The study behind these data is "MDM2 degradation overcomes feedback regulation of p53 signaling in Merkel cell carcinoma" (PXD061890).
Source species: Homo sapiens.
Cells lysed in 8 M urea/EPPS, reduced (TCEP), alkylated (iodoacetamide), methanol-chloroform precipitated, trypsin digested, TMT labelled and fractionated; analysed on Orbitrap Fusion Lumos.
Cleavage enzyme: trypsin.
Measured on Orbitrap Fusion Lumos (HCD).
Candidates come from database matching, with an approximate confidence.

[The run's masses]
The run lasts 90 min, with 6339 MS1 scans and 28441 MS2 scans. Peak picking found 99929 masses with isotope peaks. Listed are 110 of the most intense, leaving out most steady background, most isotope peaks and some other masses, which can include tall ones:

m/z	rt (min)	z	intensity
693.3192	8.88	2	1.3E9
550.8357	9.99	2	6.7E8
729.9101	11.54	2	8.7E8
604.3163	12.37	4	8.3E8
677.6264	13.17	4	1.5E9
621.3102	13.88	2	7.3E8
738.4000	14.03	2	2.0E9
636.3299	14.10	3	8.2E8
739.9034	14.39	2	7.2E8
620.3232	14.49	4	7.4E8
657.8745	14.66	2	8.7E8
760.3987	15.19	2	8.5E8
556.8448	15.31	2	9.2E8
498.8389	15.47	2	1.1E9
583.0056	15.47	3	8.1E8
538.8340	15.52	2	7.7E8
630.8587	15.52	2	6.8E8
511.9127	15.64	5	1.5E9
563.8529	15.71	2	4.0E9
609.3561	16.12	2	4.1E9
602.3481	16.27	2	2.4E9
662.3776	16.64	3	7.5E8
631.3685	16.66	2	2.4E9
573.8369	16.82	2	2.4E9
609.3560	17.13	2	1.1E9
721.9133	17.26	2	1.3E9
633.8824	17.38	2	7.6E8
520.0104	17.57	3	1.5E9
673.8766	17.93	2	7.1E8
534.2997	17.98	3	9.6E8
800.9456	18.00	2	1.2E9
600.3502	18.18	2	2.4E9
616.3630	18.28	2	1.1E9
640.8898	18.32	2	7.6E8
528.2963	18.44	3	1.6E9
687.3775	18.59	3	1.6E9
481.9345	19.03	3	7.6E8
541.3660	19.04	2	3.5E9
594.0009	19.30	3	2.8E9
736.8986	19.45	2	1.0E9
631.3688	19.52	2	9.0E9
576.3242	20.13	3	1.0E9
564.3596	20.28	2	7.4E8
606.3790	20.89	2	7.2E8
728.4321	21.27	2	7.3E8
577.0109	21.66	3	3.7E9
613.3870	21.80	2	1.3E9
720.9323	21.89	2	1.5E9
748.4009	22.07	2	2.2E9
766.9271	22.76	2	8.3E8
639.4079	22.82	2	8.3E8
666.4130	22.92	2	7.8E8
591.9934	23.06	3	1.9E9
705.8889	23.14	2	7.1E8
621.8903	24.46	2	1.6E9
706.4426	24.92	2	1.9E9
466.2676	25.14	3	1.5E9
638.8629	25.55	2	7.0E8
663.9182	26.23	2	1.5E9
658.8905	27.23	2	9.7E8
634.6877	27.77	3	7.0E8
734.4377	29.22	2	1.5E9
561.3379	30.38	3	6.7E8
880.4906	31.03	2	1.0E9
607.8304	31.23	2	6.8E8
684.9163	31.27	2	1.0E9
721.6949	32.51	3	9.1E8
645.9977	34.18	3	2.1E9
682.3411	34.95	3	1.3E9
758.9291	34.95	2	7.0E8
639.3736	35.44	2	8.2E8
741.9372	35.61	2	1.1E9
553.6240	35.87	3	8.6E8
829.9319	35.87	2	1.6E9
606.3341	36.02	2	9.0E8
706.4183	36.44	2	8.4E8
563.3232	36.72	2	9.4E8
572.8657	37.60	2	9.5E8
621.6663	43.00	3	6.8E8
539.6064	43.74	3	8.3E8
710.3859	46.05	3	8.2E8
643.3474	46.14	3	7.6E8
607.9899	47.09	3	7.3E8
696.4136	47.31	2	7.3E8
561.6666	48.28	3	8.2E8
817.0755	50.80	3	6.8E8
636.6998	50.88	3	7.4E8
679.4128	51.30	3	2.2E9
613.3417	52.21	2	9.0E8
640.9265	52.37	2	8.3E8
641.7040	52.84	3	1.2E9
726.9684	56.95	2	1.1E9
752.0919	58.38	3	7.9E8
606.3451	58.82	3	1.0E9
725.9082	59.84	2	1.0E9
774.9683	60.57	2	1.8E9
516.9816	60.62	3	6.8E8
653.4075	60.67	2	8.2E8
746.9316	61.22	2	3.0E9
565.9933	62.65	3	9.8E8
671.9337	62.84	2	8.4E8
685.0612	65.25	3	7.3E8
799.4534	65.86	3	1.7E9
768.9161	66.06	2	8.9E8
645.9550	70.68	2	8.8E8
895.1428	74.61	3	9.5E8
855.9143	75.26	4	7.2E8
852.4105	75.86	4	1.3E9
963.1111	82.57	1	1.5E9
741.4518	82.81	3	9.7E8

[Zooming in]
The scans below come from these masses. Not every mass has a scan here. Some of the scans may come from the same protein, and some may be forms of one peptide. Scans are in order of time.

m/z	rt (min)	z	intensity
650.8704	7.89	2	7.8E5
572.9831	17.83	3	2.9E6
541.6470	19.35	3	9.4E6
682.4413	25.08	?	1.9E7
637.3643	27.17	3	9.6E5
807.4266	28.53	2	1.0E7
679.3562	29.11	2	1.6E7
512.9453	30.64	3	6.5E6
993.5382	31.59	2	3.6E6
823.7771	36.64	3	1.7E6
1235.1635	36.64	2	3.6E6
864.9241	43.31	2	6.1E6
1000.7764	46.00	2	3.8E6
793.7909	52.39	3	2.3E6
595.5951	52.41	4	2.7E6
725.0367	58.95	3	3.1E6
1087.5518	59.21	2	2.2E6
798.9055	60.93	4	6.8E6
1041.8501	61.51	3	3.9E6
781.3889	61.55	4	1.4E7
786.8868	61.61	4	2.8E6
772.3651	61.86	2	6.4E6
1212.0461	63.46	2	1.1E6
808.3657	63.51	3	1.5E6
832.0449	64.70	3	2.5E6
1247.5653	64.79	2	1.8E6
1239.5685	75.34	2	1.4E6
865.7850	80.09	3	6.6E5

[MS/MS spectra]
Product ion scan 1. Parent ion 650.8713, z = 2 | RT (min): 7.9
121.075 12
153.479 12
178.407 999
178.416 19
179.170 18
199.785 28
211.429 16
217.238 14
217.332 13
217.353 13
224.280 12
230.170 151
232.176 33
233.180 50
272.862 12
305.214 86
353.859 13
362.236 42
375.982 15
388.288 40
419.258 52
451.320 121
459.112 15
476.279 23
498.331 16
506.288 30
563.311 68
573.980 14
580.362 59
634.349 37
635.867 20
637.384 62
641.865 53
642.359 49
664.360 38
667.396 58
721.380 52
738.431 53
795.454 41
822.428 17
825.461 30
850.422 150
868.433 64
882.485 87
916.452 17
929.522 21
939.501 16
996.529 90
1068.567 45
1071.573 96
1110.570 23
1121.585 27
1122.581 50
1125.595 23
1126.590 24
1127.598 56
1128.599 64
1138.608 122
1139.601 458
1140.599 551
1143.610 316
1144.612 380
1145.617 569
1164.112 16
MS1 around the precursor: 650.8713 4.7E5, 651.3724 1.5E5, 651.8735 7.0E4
Top candidate: [TMTpro]-GNSASEK[TMTpro] (0.90)
Source protein: NudC domain-containing protein 1 (NUDCD1, Q96RS6)
Fragment annotation:
| m/z | ion |
|---|---|
| 305.214 | cleaved tag |
| 362.236 | b1 |
| 451.320 | y1 |
| 476.279 | b2 |
| 563.311 | b3 |
| 580.362 | y2 |
| 634.349 | b4 |
| 641.865 | p-H2O^2 |
| 642.359 | p-NH3^2 |
| 667.396 | y3 |
| 721.380 | b5 |
| 738.431 | y4 |
| 822.428 | a6 |
| 825.461 | y5 |
| 850.422 | b6 |
| 939.501 | y6 |

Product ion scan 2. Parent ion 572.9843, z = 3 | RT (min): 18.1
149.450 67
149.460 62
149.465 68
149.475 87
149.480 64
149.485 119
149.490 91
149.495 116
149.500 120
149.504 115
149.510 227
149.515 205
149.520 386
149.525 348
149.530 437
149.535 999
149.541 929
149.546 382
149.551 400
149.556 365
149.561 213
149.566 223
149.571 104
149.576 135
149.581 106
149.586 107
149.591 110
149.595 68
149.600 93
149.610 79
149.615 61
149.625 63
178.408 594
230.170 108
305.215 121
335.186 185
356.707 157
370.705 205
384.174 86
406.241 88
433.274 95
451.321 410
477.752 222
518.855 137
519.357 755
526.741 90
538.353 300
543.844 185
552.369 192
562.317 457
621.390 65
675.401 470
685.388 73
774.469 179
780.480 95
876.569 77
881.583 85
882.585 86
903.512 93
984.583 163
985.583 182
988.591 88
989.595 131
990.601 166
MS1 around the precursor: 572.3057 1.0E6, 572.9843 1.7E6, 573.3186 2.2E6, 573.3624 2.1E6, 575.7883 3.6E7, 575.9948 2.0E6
Top candidate: [TMTpro]-QEIVEEM[Oxidation]SK[TMTpro] (0.99)
Source protein: Terminal uridylyltransferase 4 (TUT4, Q5TAX3)
Fragment annotation:
| m/z | ion |
|---|---|
| 305.215 | cleaved tag |
| 433.274 | b1 |
| 451.321 | y1 |
| 538.353 | y2 |
| 562.317 | b2 |
| 621.390 | y3-CH4SO |
| 675.401 | b3 |
| 685.388 | y3 |
| 774.469 | b4 |
| 903.512 | b5 |

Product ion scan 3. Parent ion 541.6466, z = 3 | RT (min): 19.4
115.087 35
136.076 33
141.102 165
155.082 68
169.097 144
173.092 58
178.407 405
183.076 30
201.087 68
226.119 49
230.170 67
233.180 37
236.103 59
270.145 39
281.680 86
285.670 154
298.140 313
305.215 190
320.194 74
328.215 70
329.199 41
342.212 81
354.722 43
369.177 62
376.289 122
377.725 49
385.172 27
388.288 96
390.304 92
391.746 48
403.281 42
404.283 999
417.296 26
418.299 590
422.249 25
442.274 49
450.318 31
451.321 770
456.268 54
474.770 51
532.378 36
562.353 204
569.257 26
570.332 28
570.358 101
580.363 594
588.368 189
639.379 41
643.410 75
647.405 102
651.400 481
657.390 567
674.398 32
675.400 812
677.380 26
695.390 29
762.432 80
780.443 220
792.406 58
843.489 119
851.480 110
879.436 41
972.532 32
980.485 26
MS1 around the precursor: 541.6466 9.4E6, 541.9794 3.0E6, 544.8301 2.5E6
Top candidate: [TMTpro]-VPSSPAEAEK[TMTpro] (0.99)
Source protein: Terminal uridylyltransferase 4 (TUT4, Q5TAX3)
Fragment annotation:
| m/z | ion |
|---|---|
| 141.102 | internal PA-CO |
| 169.097 | internal PA |
| 173.092 | internal AE-CO |
| 183.076 | internal AE-H2O |
| 201.087 | internal AE |
| 281.680 | y2-H2O^2 |
| 298.140 | internal PAE |
| 305.215 | cleaved tag |
| 369.177 | internal PSSP |
| 376.289 | a1 |
| 385.172 | internal SPAE |
| 404.283 | b1 |
| 451.321 | y1 |
| 474.770 | y6^2 |
| 562.353 | y2-H2O |
| 569.257 | internal PSSPAE |
| 570.358 | b3-H2O |
| 580.363 | y2 |
| 588.368 | b3 |
| 647.405 | a4 |
| 651.400 | y3 |
| 657.390 | b4-H2O |
| 675.400 | b4 |
| 762.432 | y4-H2O |
| 780.443 | y4 |
| 843.489 | b6 |
| 851.480 | y5 |
| 972.532 | b7 |

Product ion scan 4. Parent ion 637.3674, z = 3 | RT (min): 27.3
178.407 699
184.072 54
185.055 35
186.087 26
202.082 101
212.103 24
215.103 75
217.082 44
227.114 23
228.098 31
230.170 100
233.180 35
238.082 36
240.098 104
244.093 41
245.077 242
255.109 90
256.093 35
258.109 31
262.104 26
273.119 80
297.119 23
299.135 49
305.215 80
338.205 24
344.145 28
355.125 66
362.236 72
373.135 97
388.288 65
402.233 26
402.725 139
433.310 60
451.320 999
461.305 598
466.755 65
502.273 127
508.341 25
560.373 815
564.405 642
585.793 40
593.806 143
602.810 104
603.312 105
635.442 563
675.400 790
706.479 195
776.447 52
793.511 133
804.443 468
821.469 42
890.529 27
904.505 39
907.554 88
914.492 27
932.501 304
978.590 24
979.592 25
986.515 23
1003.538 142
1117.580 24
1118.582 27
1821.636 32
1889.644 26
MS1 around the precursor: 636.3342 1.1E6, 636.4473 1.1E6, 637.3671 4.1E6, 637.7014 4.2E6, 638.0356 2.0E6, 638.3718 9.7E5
Top candidate: [TMTpro]-GVVDEQANSAALK[TMTpro] (0.99)
Source protein: Protein phosphatase 1 regulatory subunit 21 (PPP1R21, Q6ZMI0)
Fragment annotation:
| m/z | ion |
|---|---|
| 184.072 | internal NS-H2O |
| 186.087 | internal AN |
| 202.082 | internal NS |
| 215.103 | internal VD |
| 217.082 | internal DE-CO |
| 240.098 | internal EQ-H2O |
| 245.077 | internal DE |
| 255.109 | internal ANS-H2O |
| 258.109 | internal EQ |
| 273.119 | internal ANS |
| 305.215 | cleaved tag |
| 344.145 | internal VDE |
| 355.125 | internal DEQ-H2O |
| 362.236 | b1 |
| 373.135 | internal DEQ |
| 433.310 | a2 |
| 451.320 | y1 |
| 461.305 | b2 |
| 560.373 | b3 |
| 564.405 | y2 |
| 635.442 | y3 |
| 675.400 | b4 |
| 706.479 | y4 |
| 776.447 | a5 |
| 793.511 | y5 |
| 804.443 | b5 |
| 890.529 | y6-NH3 |
| 904.505 | a6 |
| 907.554 | y6 |
| 914.492 | b6-H2O |
| 932.501 | b6 |
| 978.590 | y7 |
| 979.592 | y7 iso1 |
| 986.515 | b7-NH3 |
| 1003.538 | b7 |
| 1117.580 | b8 |
| 1118.582 | b8 iso1 |

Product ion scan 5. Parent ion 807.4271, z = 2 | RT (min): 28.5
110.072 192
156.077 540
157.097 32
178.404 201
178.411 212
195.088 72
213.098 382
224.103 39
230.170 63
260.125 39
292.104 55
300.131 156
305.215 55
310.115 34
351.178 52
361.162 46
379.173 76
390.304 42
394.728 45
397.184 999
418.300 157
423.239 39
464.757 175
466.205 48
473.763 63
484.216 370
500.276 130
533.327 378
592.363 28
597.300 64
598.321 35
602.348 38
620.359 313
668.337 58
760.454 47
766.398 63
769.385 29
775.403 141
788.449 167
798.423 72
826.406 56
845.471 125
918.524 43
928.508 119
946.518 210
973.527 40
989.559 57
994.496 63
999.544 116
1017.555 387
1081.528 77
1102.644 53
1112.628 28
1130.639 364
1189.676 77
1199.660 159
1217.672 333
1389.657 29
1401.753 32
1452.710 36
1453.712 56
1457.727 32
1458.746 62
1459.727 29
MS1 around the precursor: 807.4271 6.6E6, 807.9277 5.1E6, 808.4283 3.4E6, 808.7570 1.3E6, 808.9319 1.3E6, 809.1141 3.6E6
Top candidate: [TMTpro]-LDSPAGTALSPSGH (0.99)
Source protein: Pyrroline-5-carboxylate reductase 1, mitochondrial (PYCR1, P32322)
Fragment annotation:
| m/z | ion |
|---|---|
| 110.072 | imm. H |
| 156.077 | y1 |
| 195.088 | y2-H2O |
| 213.098 | y2 |
| 300.131 | y3 |
| 305.215 | cleaved tag |
| 379.173 | y4-H2O |
| 390.304 | a1 |
| 397.184 | y4 |
| 418.300 | b1 |
| 466.205 | y5-H2O |
| 484.216 | y5 |
| 533.327 | b2 |
| 592.363 | a3 |
| 597.300 | y6 |
| 602.348 | b3-H2O |
| 620.359 | b3 |
| 668.337 | y7 |
| 760.454 | a5 |
| 769.385 | y8 |
| 788.449 | b5 |
| 798.423 | p-H2O^2 |
| 826.406 | y9 |
| 845.471 | b6 |
| 918.524 | a7 |
| 928.508 | b7-H2O |
| 946.518 | b7 |
| 989.559 | a8 |
| 994.496 | y11 |
| 999.544 | b8-H2O |
| 1017.555 | b8 |
| 1081.528 | y12 |
| 1102.644 | a9 |
| 1112.628 | b9-H2O |
| 1130.639 | b9 |
| 1189.676 | a10 |
| 1199.660 | b10-H2O |
| 1217.672 | b10 |
| 1401.753 | b12 |

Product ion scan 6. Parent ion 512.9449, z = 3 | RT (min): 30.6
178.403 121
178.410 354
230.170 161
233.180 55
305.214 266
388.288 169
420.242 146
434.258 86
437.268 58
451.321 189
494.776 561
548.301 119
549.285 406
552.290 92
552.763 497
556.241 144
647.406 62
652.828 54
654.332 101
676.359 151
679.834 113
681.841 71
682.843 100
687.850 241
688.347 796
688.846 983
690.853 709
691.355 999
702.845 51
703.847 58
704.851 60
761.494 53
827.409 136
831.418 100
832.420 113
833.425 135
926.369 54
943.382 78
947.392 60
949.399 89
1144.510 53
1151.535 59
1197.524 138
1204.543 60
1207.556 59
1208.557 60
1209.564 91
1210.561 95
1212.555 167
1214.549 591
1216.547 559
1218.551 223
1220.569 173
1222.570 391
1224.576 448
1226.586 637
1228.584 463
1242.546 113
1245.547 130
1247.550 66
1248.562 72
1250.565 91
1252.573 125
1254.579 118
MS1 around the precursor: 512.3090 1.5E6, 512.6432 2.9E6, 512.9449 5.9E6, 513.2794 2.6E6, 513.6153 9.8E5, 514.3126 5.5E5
Top candidate: not identified

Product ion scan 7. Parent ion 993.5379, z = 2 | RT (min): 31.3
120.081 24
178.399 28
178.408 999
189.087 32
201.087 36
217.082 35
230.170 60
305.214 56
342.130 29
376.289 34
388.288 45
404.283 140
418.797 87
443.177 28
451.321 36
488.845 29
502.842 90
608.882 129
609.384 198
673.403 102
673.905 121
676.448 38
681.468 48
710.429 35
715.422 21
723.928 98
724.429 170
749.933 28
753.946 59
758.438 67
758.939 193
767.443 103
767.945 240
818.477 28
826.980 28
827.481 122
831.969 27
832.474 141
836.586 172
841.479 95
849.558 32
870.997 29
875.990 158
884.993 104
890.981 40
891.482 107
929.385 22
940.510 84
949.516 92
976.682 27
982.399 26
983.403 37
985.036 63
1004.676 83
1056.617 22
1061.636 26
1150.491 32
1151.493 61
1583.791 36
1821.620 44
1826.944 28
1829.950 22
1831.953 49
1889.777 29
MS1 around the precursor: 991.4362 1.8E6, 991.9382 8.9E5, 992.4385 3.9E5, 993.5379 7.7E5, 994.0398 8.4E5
Top candidate: unidentified

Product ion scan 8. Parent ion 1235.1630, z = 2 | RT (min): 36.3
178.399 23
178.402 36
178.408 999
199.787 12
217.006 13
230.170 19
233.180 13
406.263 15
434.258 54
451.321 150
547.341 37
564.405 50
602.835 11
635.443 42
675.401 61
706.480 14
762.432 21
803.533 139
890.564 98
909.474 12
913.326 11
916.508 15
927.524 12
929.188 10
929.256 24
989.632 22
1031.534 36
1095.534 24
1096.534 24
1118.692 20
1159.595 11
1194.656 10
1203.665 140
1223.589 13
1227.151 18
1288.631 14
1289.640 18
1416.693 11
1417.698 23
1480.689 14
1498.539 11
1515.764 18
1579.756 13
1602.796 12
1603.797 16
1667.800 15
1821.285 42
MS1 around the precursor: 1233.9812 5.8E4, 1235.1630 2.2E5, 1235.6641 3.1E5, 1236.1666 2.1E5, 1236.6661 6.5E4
Top candidate: [TMTpro]-ELQSM[Oxidation]ADQEQVSPAAIK[TMTpro] (0.99)
Source protein: Pyrroline-5-carboxylate reductase 1, mitochondrial (PYCR1, P32322)
Fragment annotation:
| m/z | ion |
|---|---|
| 406.263 | a1 |
| 434.258 | b1 |
| 451.321 | y1 |
| 547.341 | b2 |
| 564.405 | y2 |
| 635.443 | y3 |
| 675.401 | b3 |
| 706.480 | y4 |
| 762.432 | b4 |
| 803.533 | y5 |
| 890.564 | y6 |
| 909.474 | b5 |
| 916.508 | b6-CH4SO |
| 989.632 | y7 |
| 1031.534 | b7-CH4SO |
| 1095.534 | b7 |
| 1096.534 | b7 iso1 |
| 1159.595 | b8-CH4SO |
| 1223.589 | b8 |
| 1288.631 | b9-CH4SO |
| 1289.640 | b9-CH4SO iso1 |
| 1416.693 | b10-CH4SO |
| 1480.689 | b10 |
| 1515.764 | b11-CH4SO |
| 1579.756 | b11 |
| 1602.796 | b12-CH4SO |
| 1603.797 | b12-CH4SO iso1 |

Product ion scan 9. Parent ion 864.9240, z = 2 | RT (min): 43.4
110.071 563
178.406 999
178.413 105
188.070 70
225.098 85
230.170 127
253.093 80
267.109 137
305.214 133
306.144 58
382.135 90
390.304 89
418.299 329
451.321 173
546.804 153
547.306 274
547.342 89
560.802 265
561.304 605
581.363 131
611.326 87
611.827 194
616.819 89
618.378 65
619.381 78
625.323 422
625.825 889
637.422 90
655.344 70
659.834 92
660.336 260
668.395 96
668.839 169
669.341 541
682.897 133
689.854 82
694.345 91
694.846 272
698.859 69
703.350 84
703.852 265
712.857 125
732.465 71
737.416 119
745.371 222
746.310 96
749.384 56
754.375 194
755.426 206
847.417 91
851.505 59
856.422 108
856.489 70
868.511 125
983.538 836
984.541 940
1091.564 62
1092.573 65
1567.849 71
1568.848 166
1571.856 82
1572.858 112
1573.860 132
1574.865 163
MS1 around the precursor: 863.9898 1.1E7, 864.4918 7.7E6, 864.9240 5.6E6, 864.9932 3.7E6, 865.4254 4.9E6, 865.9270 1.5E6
Top candidate: [TMTpro]-LYSSIDHESSTW (0.99)
Source protein: NudC domain-containing protein 1 (NUDCD1, Q96RS6)
Fragment annotation:
| m/z | ion |
|---|---|
| 110.071 | imm. H |
| 305.214 | cleaved tag |
| 306.144 | y2 |
| 382.135 | internal DHE |
| 390.304 | a1 |
| 418.299 | b1 |
| 560.802 | b7^2 |
| 581.363 | b2 |
| 625.323 | b8^2 |
| 659.834 | b9-H2O^2 |
| 668.395 | b3 |
| 668.839 | b9^2 |
| 703.350 | b10-H2O^2 |
| 737.416 | b4-H2O |
| 746.310 | y6 |
| 755.426 | b4 |
| 868.511 | b5 |
| 983.538 | b6 |
| 984.541 | b6 iso1 |

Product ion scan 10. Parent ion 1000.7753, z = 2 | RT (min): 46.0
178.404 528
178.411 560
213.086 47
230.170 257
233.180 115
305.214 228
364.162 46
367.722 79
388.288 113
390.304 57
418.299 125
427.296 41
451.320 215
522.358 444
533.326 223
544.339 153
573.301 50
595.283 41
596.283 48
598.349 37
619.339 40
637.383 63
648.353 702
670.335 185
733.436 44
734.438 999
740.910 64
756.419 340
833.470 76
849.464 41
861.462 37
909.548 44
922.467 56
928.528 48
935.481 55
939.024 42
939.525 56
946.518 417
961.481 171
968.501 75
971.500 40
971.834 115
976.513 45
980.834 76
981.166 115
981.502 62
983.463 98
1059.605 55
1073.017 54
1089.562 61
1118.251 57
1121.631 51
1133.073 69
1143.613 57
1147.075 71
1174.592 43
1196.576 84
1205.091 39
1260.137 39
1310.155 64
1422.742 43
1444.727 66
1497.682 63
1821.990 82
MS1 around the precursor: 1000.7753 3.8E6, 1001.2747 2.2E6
Top candidate: unassigned

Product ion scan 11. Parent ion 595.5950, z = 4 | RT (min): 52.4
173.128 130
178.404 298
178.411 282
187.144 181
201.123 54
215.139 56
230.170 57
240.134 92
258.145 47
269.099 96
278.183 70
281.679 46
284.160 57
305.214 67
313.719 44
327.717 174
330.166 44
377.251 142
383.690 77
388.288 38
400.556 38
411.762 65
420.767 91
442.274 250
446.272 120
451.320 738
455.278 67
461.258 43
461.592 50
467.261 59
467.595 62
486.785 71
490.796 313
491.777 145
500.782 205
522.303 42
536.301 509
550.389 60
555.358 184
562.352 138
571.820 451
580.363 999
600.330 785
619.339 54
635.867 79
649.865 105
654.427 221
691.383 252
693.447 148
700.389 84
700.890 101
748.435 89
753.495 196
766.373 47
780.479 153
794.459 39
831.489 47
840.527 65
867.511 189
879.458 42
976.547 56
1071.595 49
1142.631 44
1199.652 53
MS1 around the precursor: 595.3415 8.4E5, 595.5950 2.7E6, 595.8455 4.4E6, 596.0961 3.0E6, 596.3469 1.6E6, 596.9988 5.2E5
Top candidate: [TMTpro]-HIVVSC[Carbamidomethyl]AAGVTISSIEK[TMTpro] (0.99)
Source protein: Pyrroline-5-carboxylate reductase 1, mitochondrial (PYCR1, P32322)
Fragment annotation:
| m/z | ion |
|---|---|
| 173.128 | internal VT-CO |
| 187.144 | internal TI-CO |
| 201.123 | internal VT |
| 215.139 | internal TI |
| 240.134 | internal GVT-H2O |
| 258.145 | internal GVT |
| 278.183 | b2^2 |
| 281.679 | y2-H2O^2 |
| 305.214 | cleaved tag |
| 327.717 | b3^2 |
| 330.166 | internal SIE |
| 377.251 | b4^2 |
| 411.762 | b5-H2O^2 |
| 420.767 | b5^2 |
| 442.274 | b1 |
| 451.320 | y1 |
| 490.796 | y6^2 |
| 491.777 | b6-H2O^2 |
| 500.782 | b6^2 |
| 536.301 | b7^2 |
| 555.358 | b2 |
| 562.352 | y2-H2O |
| 571.820 | b8^2 |
| 580.363 | y2 |
| 600.330 | b9^2 |
| 649.865 | b10^2 |
| 654.427 | b3 |
| 691.383 | b11-H2O^2 |
| 693.447 | y3 |
| 700.389 | b11^2 |
| 700.890 | b11^2 iso1 |
| 753.495 | b4 |
| 780.479 | y4 |
| 840.527 | b5 |
| 867.511 | y5 |
| 1071.595 | b7 |
| 1142.631 | b8 |
| 1199.652 | b9 |
Likely also present: [TMTpro]-DAQM[Oxidation]LIEDVK[TMTpro], 3+, precursor 596.00. Ions: y2 550.389, b3 619.339, b4 766.373, y4 794.459, b5 879.458

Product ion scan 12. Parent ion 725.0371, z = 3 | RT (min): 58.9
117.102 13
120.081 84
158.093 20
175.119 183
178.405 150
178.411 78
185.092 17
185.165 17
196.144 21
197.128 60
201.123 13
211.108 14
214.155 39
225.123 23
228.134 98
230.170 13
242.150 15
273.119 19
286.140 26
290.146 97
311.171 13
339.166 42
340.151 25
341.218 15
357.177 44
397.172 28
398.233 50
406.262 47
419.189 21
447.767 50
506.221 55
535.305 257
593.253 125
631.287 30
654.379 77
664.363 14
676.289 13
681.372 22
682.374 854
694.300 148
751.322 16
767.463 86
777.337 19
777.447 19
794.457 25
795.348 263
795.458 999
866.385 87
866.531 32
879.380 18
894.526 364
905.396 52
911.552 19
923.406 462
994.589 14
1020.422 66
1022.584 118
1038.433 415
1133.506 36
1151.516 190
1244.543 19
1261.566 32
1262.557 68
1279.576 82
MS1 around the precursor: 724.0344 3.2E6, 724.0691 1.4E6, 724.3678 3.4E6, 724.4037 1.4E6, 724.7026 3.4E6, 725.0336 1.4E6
Top candidate: [TMTpro]-TEFLVQLDGATTSSEDR (0.99)
Source protein: Fidgetin-like protein 1 (FIGNL1, Q6PIW4)
Fragment annotation:
| m/z | ion |
|---|---|
| 120.081 | imm. F |
| 158.093 | y1-NH3 |
| 175.119 | y1 |
| 214.155 | internal QL-CO |
| 228.134 | internal VQ |
| 242.150 | internal QL |
| 273.119 | y2-NH3 |
| 286.140 | internal LDG |
| 290.146 | y2 |
| 341.218 | internal LVQ |
| 357.177 | internal QLD |
| 406.262 | b1 |
| 419.189 | y3 |
| 506.221 | y4 |
| 535.305 | b2 |
| 593.253 | y5 |
| 631.287 | y12-H2O^2 |
| 654.379 | a3 |
| 664.363 | b3-H2O |
| 676.289 | y6-H2O |
| 682.374 | b3 |
| 694.300 | y6 |
| 767.463 | a4 |
| 777.337 | y7-H2O |
| 777.447 | b4-H2O |
| 795.348 | y7 |
| 795.458 | b4 |
| 866.385 | y8 |
| 866.531 | a5 |
| 894.526 | b5 |
| 905.396 | y9-H2O |
| 923.406 | y9 |
| 994.589 | a6 |
| 1020.422 | y10-H2O |
| 1022.584 | b6 |
| 1038.433 | y10 |
| 1133.506 | y11-H2O |
| 1151.516 | y11 |
| 1261.566 | y12-H2O |
| 1262.557 | y12-NH3 |
| 1279.576 | y12 |

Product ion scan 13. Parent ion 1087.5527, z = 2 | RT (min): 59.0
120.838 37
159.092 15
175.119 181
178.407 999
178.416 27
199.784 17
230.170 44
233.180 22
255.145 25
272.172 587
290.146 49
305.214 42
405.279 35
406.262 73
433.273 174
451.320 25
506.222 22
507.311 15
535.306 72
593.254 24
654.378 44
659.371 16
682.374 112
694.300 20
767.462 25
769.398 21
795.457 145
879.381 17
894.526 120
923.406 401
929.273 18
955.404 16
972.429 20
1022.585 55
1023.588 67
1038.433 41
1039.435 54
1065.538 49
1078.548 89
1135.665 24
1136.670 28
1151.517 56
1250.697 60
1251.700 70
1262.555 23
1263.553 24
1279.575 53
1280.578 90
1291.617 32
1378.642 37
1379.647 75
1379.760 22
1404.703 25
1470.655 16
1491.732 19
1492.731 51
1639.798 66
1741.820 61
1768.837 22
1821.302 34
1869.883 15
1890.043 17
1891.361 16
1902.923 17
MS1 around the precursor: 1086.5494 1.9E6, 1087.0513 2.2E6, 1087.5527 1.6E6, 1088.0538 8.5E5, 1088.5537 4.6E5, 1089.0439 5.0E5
Top candidate: [TMTpro]-TEFLVQLDGATTSSEDR via the M+1 peak (0.99)
Source protein: Fidgetin-like protein 1 (FIGNL1, Q6PIW4)
Fragment annotation:
| m/z | ion |
|---|---|
| 175.119 | y1 |
| 290.146 | y2 |
| 305.214 | cleaved tag |
| 406.262 | b1 |
| 506.222 | y4 |
| 507.311 | a2 |
| 535.306 | b2 |
| 593.254 | y5 |
| 654.378 | a3 |
| 682.374 | b3 |
| 694.300 | y6 |
| 767.462 | a4 |
| 795.457 | b4 |
| 894.526 | b5 |
| 923.406 | y9 |
| 1022.585 | b6 |
| 1023.588 | b6 iso1 |
| 1038.433 | y10 |
| 1039.435 | y10 iso1 |
| 1135.665 | b7 |
| 1136.670 | b7 iso1 |
| 1151.517 | y11 |
| 1250.697 | b8 |
| 1251.700 | b8 iso1 |
| 1262.555 | y12-NH3 |
| 1263.553 | y12-NH3 iso1 |
| 1279.575 | y12 |
| 1280.578 | y12 iso1 |
| 1378.642 | y13 |
| 1379.647 | y13 iso1 |
| 1491.732 | y14 |
| 1492.731 | y14 iso1 |

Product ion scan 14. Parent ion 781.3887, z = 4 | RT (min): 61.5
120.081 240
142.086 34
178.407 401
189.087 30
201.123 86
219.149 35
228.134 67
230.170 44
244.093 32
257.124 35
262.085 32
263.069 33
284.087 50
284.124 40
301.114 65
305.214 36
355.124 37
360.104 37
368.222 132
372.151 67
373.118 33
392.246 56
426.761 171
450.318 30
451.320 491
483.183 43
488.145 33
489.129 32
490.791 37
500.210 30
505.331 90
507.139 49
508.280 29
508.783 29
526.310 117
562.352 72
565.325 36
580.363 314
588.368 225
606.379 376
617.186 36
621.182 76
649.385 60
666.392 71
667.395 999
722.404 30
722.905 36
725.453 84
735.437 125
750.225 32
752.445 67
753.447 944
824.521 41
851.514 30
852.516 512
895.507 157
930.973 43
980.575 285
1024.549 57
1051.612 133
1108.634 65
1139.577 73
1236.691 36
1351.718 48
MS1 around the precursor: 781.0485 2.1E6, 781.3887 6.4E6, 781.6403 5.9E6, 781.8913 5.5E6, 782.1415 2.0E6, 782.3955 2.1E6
Top candidate: [TMTpro]-SLTFVQAGQDLEENM[Oxidation]DEDISEK[TMTpro] (0.99)
Source protein: NudC domain-containing protein 1 (NUDCD1, Q96RS6)
Fragment annotation:
| m/z | ion |
|---|---|
| 120.081 | imm. F |
| 201.123 | internal IS |
| 228.134 | internal VQ |
| 244.093 | internal QD |
| 257.124 | internal QAG |
| 262.085 | internal NM[Oxidation] |
| 263.069 | internal M[Oxidation]D |
| 301.114 | internal GQD |
| 305.214 | cleaved tag |
| 360.104 | internal DED |
| 372.151 | internal AGQD |
| 392.246 | b1 |
| 451.320 | y1 |
| 505.331 | b2 |
| 507.139 | internal M[Oxidation]DED |
| 562.352 | y2-H2O |
| 580.363 | y2 |
| 588.368 | b3-H2O |
| 606.379 | b3 |
| 649.385 | y3-H2O |
| 667.395 | y3 |
| 725.453 | a4 |
| 735.437 | b4-H2O |
| 753.447 | b4 |
| 824.521 | a5 |
| 852.516 | b5 |
| 895.507 | y5 |
| 980.575 | b6 |
| 1024.549 | y6 |
| 1051.612 | b7 |
| 1108.634 | b8 |
| 1139.577 | y7 |
| 1236.691 | b9 |
| 1351.718 | b10 |

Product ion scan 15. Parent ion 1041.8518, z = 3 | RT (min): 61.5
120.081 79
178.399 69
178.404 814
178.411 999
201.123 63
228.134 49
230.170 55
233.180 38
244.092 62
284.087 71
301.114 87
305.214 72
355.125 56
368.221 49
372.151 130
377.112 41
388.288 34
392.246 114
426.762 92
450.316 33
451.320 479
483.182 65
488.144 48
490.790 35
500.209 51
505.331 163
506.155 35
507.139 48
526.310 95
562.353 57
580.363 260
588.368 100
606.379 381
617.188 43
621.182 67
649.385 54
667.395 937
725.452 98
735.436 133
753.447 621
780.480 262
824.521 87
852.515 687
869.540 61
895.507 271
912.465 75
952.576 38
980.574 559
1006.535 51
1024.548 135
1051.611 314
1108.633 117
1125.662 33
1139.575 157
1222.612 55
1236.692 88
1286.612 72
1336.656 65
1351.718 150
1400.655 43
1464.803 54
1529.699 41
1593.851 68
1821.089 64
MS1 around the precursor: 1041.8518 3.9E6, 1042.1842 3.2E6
Top candidate: [TMTpro]-SLTFVQAGQDLEENM[Oxidation]DEDISEK[TMTpro] via the M+1 peak (0.99)
Source protein: NudC domain-containing protein 1 (NUDCD1, Q96RS6)
Fragment annotation:
| m/z | ion |
|---|---|
| 120.081 | imm. F |
| 201.123 | internal IS |
| 228.134 | internal VQ |
| 244.092 | internal QD |
| 301.114 | internal GQD |
| 305.214 | cleaved tag |
| 372.151 | internal AGQD |
| 377.112 | internal NM[Oxidation]D |
| 392.246 | b1 |
| 451.320 | y1 |
| 505.331 | b2 |
| 506.155 | internal ENM[Oxidation]D |
| 507.139 | internal M[Oxidation]DED |
| 562.353 | y2-H2O |
| 580.363 | y2 |
| 588.368 | b3-H2O |
| 606.379 | b3 |
| 649.385 | y3-H2O |
| 667.395 | y3 |
| 725.452 | a4 |
| 735.436 | b4-H2O |
| 753.447 | b4 |
| 780.480 | y4 |
| 824.521 | a5 |
| 852.515 | b5 |
| 895.507 | y5 |
| 952.576 | a6 |
| 980.574 | b6 |
| 1006.535 | y6-H2O |
| 1024.548 | y6 |
| 1051.611 | b7 |
| 1108.633 | b8 |
| 1139.575 | y7 |
| 1222.612 | y8-CH4SO |
| 1236.692 | b9 |
| 1286.612 | y8 |
| 1336.656 | y9-CH4SO |
| 1351.718 | b10 |
| 1400.655 | y9 |
| 1464.803 | b11 |
| 1529.699 | y10 |
| 1593.851 | b12 |

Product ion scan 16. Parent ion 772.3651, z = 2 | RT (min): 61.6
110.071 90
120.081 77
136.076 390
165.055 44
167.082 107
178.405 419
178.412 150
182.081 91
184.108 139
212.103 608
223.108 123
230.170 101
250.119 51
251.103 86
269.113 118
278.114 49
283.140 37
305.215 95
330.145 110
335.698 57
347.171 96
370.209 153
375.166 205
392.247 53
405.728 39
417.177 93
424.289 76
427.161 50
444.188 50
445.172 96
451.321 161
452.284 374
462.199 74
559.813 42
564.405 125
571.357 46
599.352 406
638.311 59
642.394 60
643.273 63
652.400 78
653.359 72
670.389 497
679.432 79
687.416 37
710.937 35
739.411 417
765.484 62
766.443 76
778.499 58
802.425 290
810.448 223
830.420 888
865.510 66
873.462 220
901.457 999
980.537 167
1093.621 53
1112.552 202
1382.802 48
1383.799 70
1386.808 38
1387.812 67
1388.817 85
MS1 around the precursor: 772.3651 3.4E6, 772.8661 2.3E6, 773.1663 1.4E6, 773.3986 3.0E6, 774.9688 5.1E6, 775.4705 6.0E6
Top candidate: [TMTpro]-FFAC[Carbamidomethyl]APNYSY (0.99)
Source protein: NudC domain-containing protein 1 (NUDCD1, Q96RS6)
Fragment annotation:
| m/z | ion |
|---|---|
| 120.081 | imm. F |
| 136.076 | imm. Y |
| 182.081 | y1 |
| 184.108 | internal PN-CO |
| 212.103 | internal PN |
| 250.119 | internal NY-CO |
| 251.103 | y2-H2O |
| 269.113 | y2 |
| 278.114 | internal NY |
| 283.140 | internal APN |
| 305.215 | cleaved tag |
| 375.166 | internal PNY |
| 424.289 | a1 |
| 452.284 | b1 |
| 462.199 | internal PNYS |
| 571.357 | a2 |
| 599.352 | b2 |
| 642.394 | a3 |
| 643.273 | y5 |
| 670.389 | b3 |
| 802.425 | a4 |
| 830.420 | b4 |
| 873.462 | a5 |
| 901.457 | b5 |
| 1112.552 | b7 |

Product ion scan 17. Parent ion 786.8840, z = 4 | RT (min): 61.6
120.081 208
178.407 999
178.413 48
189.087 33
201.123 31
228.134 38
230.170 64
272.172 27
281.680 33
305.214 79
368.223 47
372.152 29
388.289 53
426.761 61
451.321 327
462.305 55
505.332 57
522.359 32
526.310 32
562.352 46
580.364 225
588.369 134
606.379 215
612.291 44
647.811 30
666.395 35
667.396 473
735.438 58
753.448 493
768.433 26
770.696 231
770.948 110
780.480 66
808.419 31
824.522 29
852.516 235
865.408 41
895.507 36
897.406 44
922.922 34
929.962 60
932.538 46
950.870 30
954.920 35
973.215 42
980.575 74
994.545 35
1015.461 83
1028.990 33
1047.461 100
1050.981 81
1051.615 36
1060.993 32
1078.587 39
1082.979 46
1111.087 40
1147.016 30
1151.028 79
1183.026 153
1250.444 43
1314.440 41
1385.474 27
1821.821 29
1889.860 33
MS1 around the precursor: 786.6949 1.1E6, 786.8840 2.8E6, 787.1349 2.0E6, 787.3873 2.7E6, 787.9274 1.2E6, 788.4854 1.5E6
Relative to scan 14, this peptide measures about 21.98 Da heavier. Shared peaks include that scan's b4, b5, b6, b7, y1, y2, y3 and y5.
Top candidate: [TMTpro]-SLTFVQAGQDLEENM[Oxidation]DEDISEK[TMTpro] with a sodium ion in place of a proton (+21.982 Da) (unlocalised) (0.90)
Source protein: NudC domain-containing protein 1 (NUDCD1, Q96RS6)
Fragment annotation:
| m/z | ion |
|---|---|
| 120.081 | imm. F |
| 201.123 | internal IS |
| 228.134 | internal VQ |
| 281.680 | y2-H2O^2 |
| 305.214 | cleaved tag |
| 451.321 | y1 |
| 505.332 | b2 |
| 562.352 | y2-H2O |
| 580.364 | y2 |
| 588.369 | b3-H2O |
| 606.379 | b3 |
| 667.396 | y3 |
| 735.438 | b4-H2O |
| 753.448 | b4 |
| 780.480 | y4 |
| 824.522 | a5 |
| 852.516 | b5 |
| 895.507 | y5 |
| 922.922 | y13-CH4SO^2 |
| 954.920 | y13^2 |
| 980.575 | b6 |
| 1015.461 | y15-CH4SO^2 |
| 1047.461 | y15^2 |
| 1050.981 | y16-CH4SO^2 |
| 1051.615 | b7 |
| 1082.979 | y16^2 |
| 1147.016 | y17^2 |

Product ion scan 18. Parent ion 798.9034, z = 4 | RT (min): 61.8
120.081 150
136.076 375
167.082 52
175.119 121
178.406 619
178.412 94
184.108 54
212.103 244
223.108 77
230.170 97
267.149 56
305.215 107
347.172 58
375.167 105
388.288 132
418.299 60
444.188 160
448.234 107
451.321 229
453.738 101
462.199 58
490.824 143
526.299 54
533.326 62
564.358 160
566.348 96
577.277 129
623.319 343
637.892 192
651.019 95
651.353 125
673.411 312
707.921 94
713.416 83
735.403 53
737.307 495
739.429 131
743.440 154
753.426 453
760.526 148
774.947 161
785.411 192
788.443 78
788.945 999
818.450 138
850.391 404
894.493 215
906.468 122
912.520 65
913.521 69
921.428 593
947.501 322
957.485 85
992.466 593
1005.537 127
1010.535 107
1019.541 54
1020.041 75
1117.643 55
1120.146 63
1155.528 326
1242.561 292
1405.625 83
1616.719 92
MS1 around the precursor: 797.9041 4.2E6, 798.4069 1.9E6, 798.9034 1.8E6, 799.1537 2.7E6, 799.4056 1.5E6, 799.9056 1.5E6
Top candidate: DK[TMTpro]K[TMTpro]FFAC[Carbamidomethyl]APNYSYAALC[Carbamidomethyl]EC[Carbamidomethyl]LR (0.99)
Source protein: NudC domain-containing protein 1 (NUDCD1, Q96RS6)
Fragment annotation:
| m/z | ion |
|---|---|
| 120.081 | imm. F |
| 136.076 | imm. Y |
| 175.119 | y1 |
| 184.108 | internal PN-CO |
| 212.103 | internal PN |
| 305.215 | cleaved tag |
| 375.167 | internal PNY |
| 448.234 | y3 |
| 462.199 | internal PNYS |
| 490.824 | b3^2 |
| 526.299 | b8^3 |
| 564.358 | b4^2 |
| 577.277 | y4 |
| 637.892 | b5^2 |
| 651.019 | b11^3 |
| 651.353 | b11^3 iso1 |
| 673.411 | b6^2 |
| 737.307 | y5 |
| 753.426 | b7^2 |
| 788.945 | b8^2 |
| 850.391 | y6 |
| 894.493 | b10^2 |
| 921.428 | y7 |
| 992.466 | y8 |
| 1010.535 | b12-H2O^2 |
| 1019.541 | b12^2 |
| 1020.041 | b12^2 iso1 |
| 1155.528 | y9 |
| 1242.561 | y10 |
| 1405.625 | y11 |
| 1616.719 | y13 |

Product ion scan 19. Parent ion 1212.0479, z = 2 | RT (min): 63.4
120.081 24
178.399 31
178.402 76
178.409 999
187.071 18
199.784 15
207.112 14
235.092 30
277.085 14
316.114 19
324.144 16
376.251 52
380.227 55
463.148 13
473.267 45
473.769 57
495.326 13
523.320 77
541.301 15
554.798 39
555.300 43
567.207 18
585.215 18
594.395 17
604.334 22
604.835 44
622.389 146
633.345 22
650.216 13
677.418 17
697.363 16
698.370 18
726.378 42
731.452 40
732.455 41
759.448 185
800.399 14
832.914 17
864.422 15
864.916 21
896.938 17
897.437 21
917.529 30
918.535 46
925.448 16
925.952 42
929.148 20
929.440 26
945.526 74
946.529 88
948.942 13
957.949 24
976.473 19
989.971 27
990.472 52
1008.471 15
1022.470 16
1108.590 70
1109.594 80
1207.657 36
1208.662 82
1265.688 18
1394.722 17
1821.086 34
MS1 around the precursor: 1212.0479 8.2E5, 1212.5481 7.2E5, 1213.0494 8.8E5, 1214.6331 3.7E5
Top candidate: [TMTpro]-AFVHWYVGEGM[Oxidation]EEGEFSE (0.99)
Source protein: Tubulin alpha-1A chain (TUBA1A, Q71U36) (or a close relative)
Fragment annotation:
| m/z | ion |
|---|---|
| 120.081 | imm. F |
| 235.092 | y2 |
| 316.114 | internal EEG |
| 376.251 | b1 |
| 463.148 | internal EGM[Oxidation]E |
| 495.326 | a2 |
| 523.320 | b2 |
| 594.395 | a3 |
| 622.389 | b3 |
| 697.363 | b9^2 |
| 731.452 | a4 |
| 759.448 | b4 |
| 917.529 | a5 |
| 945.526 | b5 |
| 946.529 | b5 iso1 |
| 1108.590 | b6 |
| 1109.594 | b6 iso1 |
| 1207.657 | b7 |

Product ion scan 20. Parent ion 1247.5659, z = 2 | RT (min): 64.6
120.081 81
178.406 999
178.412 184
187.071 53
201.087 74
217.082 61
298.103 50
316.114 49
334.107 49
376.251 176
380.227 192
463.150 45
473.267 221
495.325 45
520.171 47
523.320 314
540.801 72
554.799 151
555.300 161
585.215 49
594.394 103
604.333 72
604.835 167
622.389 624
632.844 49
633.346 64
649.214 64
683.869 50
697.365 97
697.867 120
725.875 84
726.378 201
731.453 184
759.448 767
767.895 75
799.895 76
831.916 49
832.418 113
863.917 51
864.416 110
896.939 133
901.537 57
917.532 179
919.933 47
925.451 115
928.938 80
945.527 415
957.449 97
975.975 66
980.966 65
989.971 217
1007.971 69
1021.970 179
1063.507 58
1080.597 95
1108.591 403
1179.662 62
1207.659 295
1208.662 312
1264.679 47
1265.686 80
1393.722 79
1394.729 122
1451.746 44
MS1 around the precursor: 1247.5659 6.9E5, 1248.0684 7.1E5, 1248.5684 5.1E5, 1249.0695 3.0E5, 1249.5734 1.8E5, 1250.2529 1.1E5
Relative to scan 19, the neutral mass is about 71.04 Da heavier. Shared peaks include that scan's b1, b2, b3, b4, b5, b6, b7 and b9^2.
Top candidate: [TMTpro]-AFVHWYVGEGM[Oxidation]EEGEFSEA (0.99)
Source protein: Tubulin alpha-1A chain (TUBA1A, Q71U36) (or a close relative)
Fragment annotation:
| m/z | ion |
|---|---|
| 120.081 | imm. F |
| 201.087 | y2-H2O |
| 298.103 | internal EEG-H2O |
| 316.114 | internal EEG |
| 334.107 | internal EGM[Oxidation] |
| 376.251 | b1 |
| 463.150 | internal EGM[Oxidation]E |
| 495.325 | a2 |
| 523.320 | b2 |
| 594.394 | a3 |
| 622.389 | b3 |
| 697.365 | b9^2 |
| 697.867 | b9^2 iso1 |
| 725.875 | b10^2 |
| 731.453 | a4 |
| 759.448 | b4 |
| 863.917 | b12^2 |
| 917.532 | a5 |
| 945.527 | b5 |
| 1080.597 | a6 |
| 1108.591 | b6 |
| 1179.662 | a7 |
| 1207.659 | b7 |
| 1208.662 | b7 iso1 |
| 1264.679 | b8 |
| 1393.722 | b9 |
| 1394.729 | b9 iso1 |

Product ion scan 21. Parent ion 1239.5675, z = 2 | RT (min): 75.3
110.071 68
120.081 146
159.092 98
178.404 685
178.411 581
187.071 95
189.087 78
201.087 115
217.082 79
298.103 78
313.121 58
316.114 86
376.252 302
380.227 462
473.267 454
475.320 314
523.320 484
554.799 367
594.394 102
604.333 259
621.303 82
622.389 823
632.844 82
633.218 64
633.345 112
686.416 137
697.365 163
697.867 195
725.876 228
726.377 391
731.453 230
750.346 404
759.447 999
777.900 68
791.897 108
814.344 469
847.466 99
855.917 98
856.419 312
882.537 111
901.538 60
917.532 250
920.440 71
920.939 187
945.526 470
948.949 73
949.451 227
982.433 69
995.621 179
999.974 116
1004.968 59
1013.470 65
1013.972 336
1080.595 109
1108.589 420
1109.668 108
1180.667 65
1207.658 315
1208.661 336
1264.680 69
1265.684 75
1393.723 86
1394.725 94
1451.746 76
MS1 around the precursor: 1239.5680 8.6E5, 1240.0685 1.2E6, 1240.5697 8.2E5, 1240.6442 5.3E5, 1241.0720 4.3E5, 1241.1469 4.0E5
Relative to scan 20, this peptide measures about 16.00 Da lighter. Shared peaks include that scan's b4, b5, b6, b7, b8, b9, b9^2 and b10^2. Moved by the same mass, divided by the ion's charge: that scan's b12^2 to 855.917.
Top candidate: [TMTpro]-AFVHWYVGEGMEEGEFSEA (0.99)
Source protein: Tubulin alpha-1A chain (TUBA1A, Q71U36) (or a close relative)
Fragment annotation:
| m/z | ion |
|---|---|
| 110.071 | imm. H |
| 120.081 | imm. F |
| 159.092 | imm. W |
| 201.087 | y2-H2O |
| 298.103 | internal EEG-H2O |
| 316.114 | internal EEG |
| 376.252 | b1 |
| 523.320 | b2 |
| 594.394 | a3 |
| 622.389 | b3 |
| 697.365 | b9^2 |
| 697.867 | b9^2 iso1 |
| 725.876 | b10^2 |
| 726.377 | b10^2 iso1 |
| 731.453 | a4 |
| 759.447 | b4 |
| 855.917 | b12^2 |
| 917.532 | a5 |
| 920.440 | b13^2 |
| 945.526 | b5 |
| 948.949 | b14^2 |
| 1013.470 | b15^2 |
| 1080.595 | a6 |
| 1108.589 | b6 |
| 1207.658 | b7 |
| 1208.661 | b7 iso1 |
| 1264.680 | b8 |
| 1265.684 | b8 iso1 |
| 1393.723 | b9 |
| 1394.725 | b9 iso1 |

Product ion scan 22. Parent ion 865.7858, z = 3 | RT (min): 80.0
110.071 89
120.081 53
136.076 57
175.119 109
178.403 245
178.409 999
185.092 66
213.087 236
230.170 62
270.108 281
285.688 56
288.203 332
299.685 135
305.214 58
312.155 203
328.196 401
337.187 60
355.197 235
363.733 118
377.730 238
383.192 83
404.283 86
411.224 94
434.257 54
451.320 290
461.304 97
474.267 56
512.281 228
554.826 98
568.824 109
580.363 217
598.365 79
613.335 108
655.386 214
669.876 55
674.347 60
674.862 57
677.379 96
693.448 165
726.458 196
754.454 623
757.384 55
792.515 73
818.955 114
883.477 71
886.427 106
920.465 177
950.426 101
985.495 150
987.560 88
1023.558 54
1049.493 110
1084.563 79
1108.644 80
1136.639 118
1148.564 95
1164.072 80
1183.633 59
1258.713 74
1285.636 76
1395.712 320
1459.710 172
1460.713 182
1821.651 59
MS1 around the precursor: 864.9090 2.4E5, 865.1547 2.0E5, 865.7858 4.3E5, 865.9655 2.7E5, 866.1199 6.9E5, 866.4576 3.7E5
Top candidate: [TMTpro]-VGHGVPDGIPDVVVEM[Oxidation]AEADLR (0.99)
Source protein: Stomatin-like protein 1 (STOML1, Q9UBI4)
Fragment annotation:
| m/z | ion |
|---|---|
| 110.071 | imm. H |
| 175.119 | y1 |
| 270.108 | internal PDG |
| 288.203 | y2 |
| 299.685 | b3^2 |
| 305.214 | cleaved tag |
| 312.155 | internal VPD |
| 328.196 | b4^2 |
| 377.730 | b5^2 |
| 383.192 | internal PDGI |
| 404.283 | b1 |
| 411.224 | internal PDVV |
| 461.304 | b2 |
| 474.267 | y4 |
| 512.281 | b8^2 |
| 568.824 | b9^2 |
| 598.365 | b3 |
| 655.386 | b4 |
| 674.347 | y6 |
| 674.862 | b11^2 |
| 726.458 | a5 |
| 754.454 | b5 |
| 757.384 | y7-CH4SO |
| 886.427 | y8-CH4SO |
| 950.426 | y8 |
| 985.495 | y9-CH4SO |
| 1023.558 | b8 |
| 1049.493 | y9 |
| 1084.563 | y10-CH4SO |
| 1108.644 | a9 |
| 1136.639 | b9 |
| 1148.564 | y10 |
| 1183.633 | y11-CH4SO |
| 1395.712 | y13-CH4SO |
| 1459.710 | y13 |
| 1460.713 | y13 iso1 |

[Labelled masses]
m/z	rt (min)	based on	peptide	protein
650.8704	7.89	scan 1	[TMTpro]-GNSASEK[TMTpro]	NUDCD1
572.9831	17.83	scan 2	[TMTpro]-QEIVEEM[Oxidation]SK[TMTpro]	TUT4
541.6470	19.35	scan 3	[TMTpro]-VPSSPAEAEK[TMTpro]	TUT4
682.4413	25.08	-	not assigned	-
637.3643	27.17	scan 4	[TMTpro]-GVVDEQANSAALK[TMTpro]	PPP1R21
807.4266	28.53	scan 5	[TMTpro]-LDSPAGTALSPSGH	PYCR1
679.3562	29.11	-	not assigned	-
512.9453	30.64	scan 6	not assigned	-
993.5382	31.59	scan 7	not assigned	-
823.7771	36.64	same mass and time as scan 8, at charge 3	[TMTpro]-ELQSM[Oxidation]ADQEQVSPAAIK[TMTpro]	PYCR1
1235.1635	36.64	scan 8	[TMTpro]-ELQSM[Oxidation]ADQEQVSPAAIK[TMTpro]	PYCR1
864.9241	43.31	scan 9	[TMTpro]-LYSSIDHESSTW	NUDCD1
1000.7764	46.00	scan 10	not assigned	-
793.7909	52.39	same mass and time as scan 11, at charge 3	[TMTpro]-HIVVSC[Carbamidomethyl]AAGVTISSIEK[TMTpro]	PYCR1
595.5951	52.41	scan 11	[TMTpro]-HIVVSC[Carbamidomethyl]AAGVTISSIEK[TMTpro]	PYCR1
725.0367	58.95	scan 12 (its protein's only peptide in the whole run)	[TMTpro]-TEFLVQLDGATTSSEDR	FIGNL1 (rests on one peptide)
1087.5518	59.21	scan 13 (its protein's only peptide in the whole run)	[TMTpro]-TEFLVQLDGATTSSEDR via the M+1 peak	FIGNL1 (rests on one peptide)
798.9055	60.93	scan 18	DK[TMTpro]K[TMTpro]FFAC[Carbamidomethyl]APNYSYAALC[Carbamidomethyl]EC[Carbamidomethyl]LR	NUDCD1
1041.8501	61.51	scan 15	[TMTpro]-SLTFVQAGQDLEENM[Oxidation]DEDISEK[TMTpro] via the M+1 peak	NUDCD1
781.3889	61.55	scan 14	[TMTpro]-SLTFVQAGQDLEENM[Oxidation]DEDISEK[TMTpro]	NUDCD1
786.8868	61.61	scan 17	[TMTpro]-SLTFVQAGQDLEENM[Oxidation]DEDISEK[TMTpro], carrying a sodium ion in place of a proton (+21.982 Da) at an undetermined site	NUDCD1
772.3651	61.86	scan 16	[TMTpro]-FFAC[Carbamidomethyl]APNYSY	NUDCD1
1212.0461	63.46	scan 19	[TMTpro]-AFVHWYVGEGM[Oxidation]EEGEFSE	TUBA1A (or a close relative)
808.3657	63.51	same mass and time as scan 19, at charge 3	[TMTpro]-AFVHWYVGEGM[Oxidation]EEGEFSE	TUBA1A (or a close relative)
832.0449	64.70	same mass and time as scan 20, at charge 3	[TMTpro]-AFVHWYVGEGM[Oxidation]EEGEFSEA	TUBA1A (or a close relative)
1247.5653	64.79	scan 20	[TMTpro]-AFVHWYVGEGM[Oxidation]EEGEFSEA	TUBA1A (or a close relative)
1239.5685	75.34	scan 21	[TMTpro]-AFVHWYVGEGMEEGEFSEA	TUBA1A (or a close relative)
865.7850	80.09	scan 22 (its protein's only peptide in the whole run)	[TMTpro]-VGHGVPDGIPDVVVEM[Oxidation]AEADLR	STOML1 (rests on one peptide)

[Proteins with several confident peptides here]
- Scans 1, 9, 14, 15, 16, 17 and 18: 5 peptides of NudC domain-containing protein 1 (NUDCD1, Q96RS6). These scans cover residues 145-151, 251-272, 325-336 and 495-515 of its 583 residues.
- Scans 2 and 3: 2 peptides of Terminal uridylyltransferase 4 (TUT4, Q5TAX3). These scans cover residues 153-162 and 377-385 of its 1644 residues.
- Scans 5, 8 and 11: 3 peptides of Pyrroline-5-carboxylate reductase 1, mitochondrial (PYCR1, P32322). These scans cover residues 90-106, 267-283 and 292-305 of its 319 residues.
- Scans 19, 20 and 21: 2 peptides of Tubulin alpha-1A chain (TUBA1A, Q71U36). These scans cover residues 403-421 of its 451 residues. Each could also come from a close relative.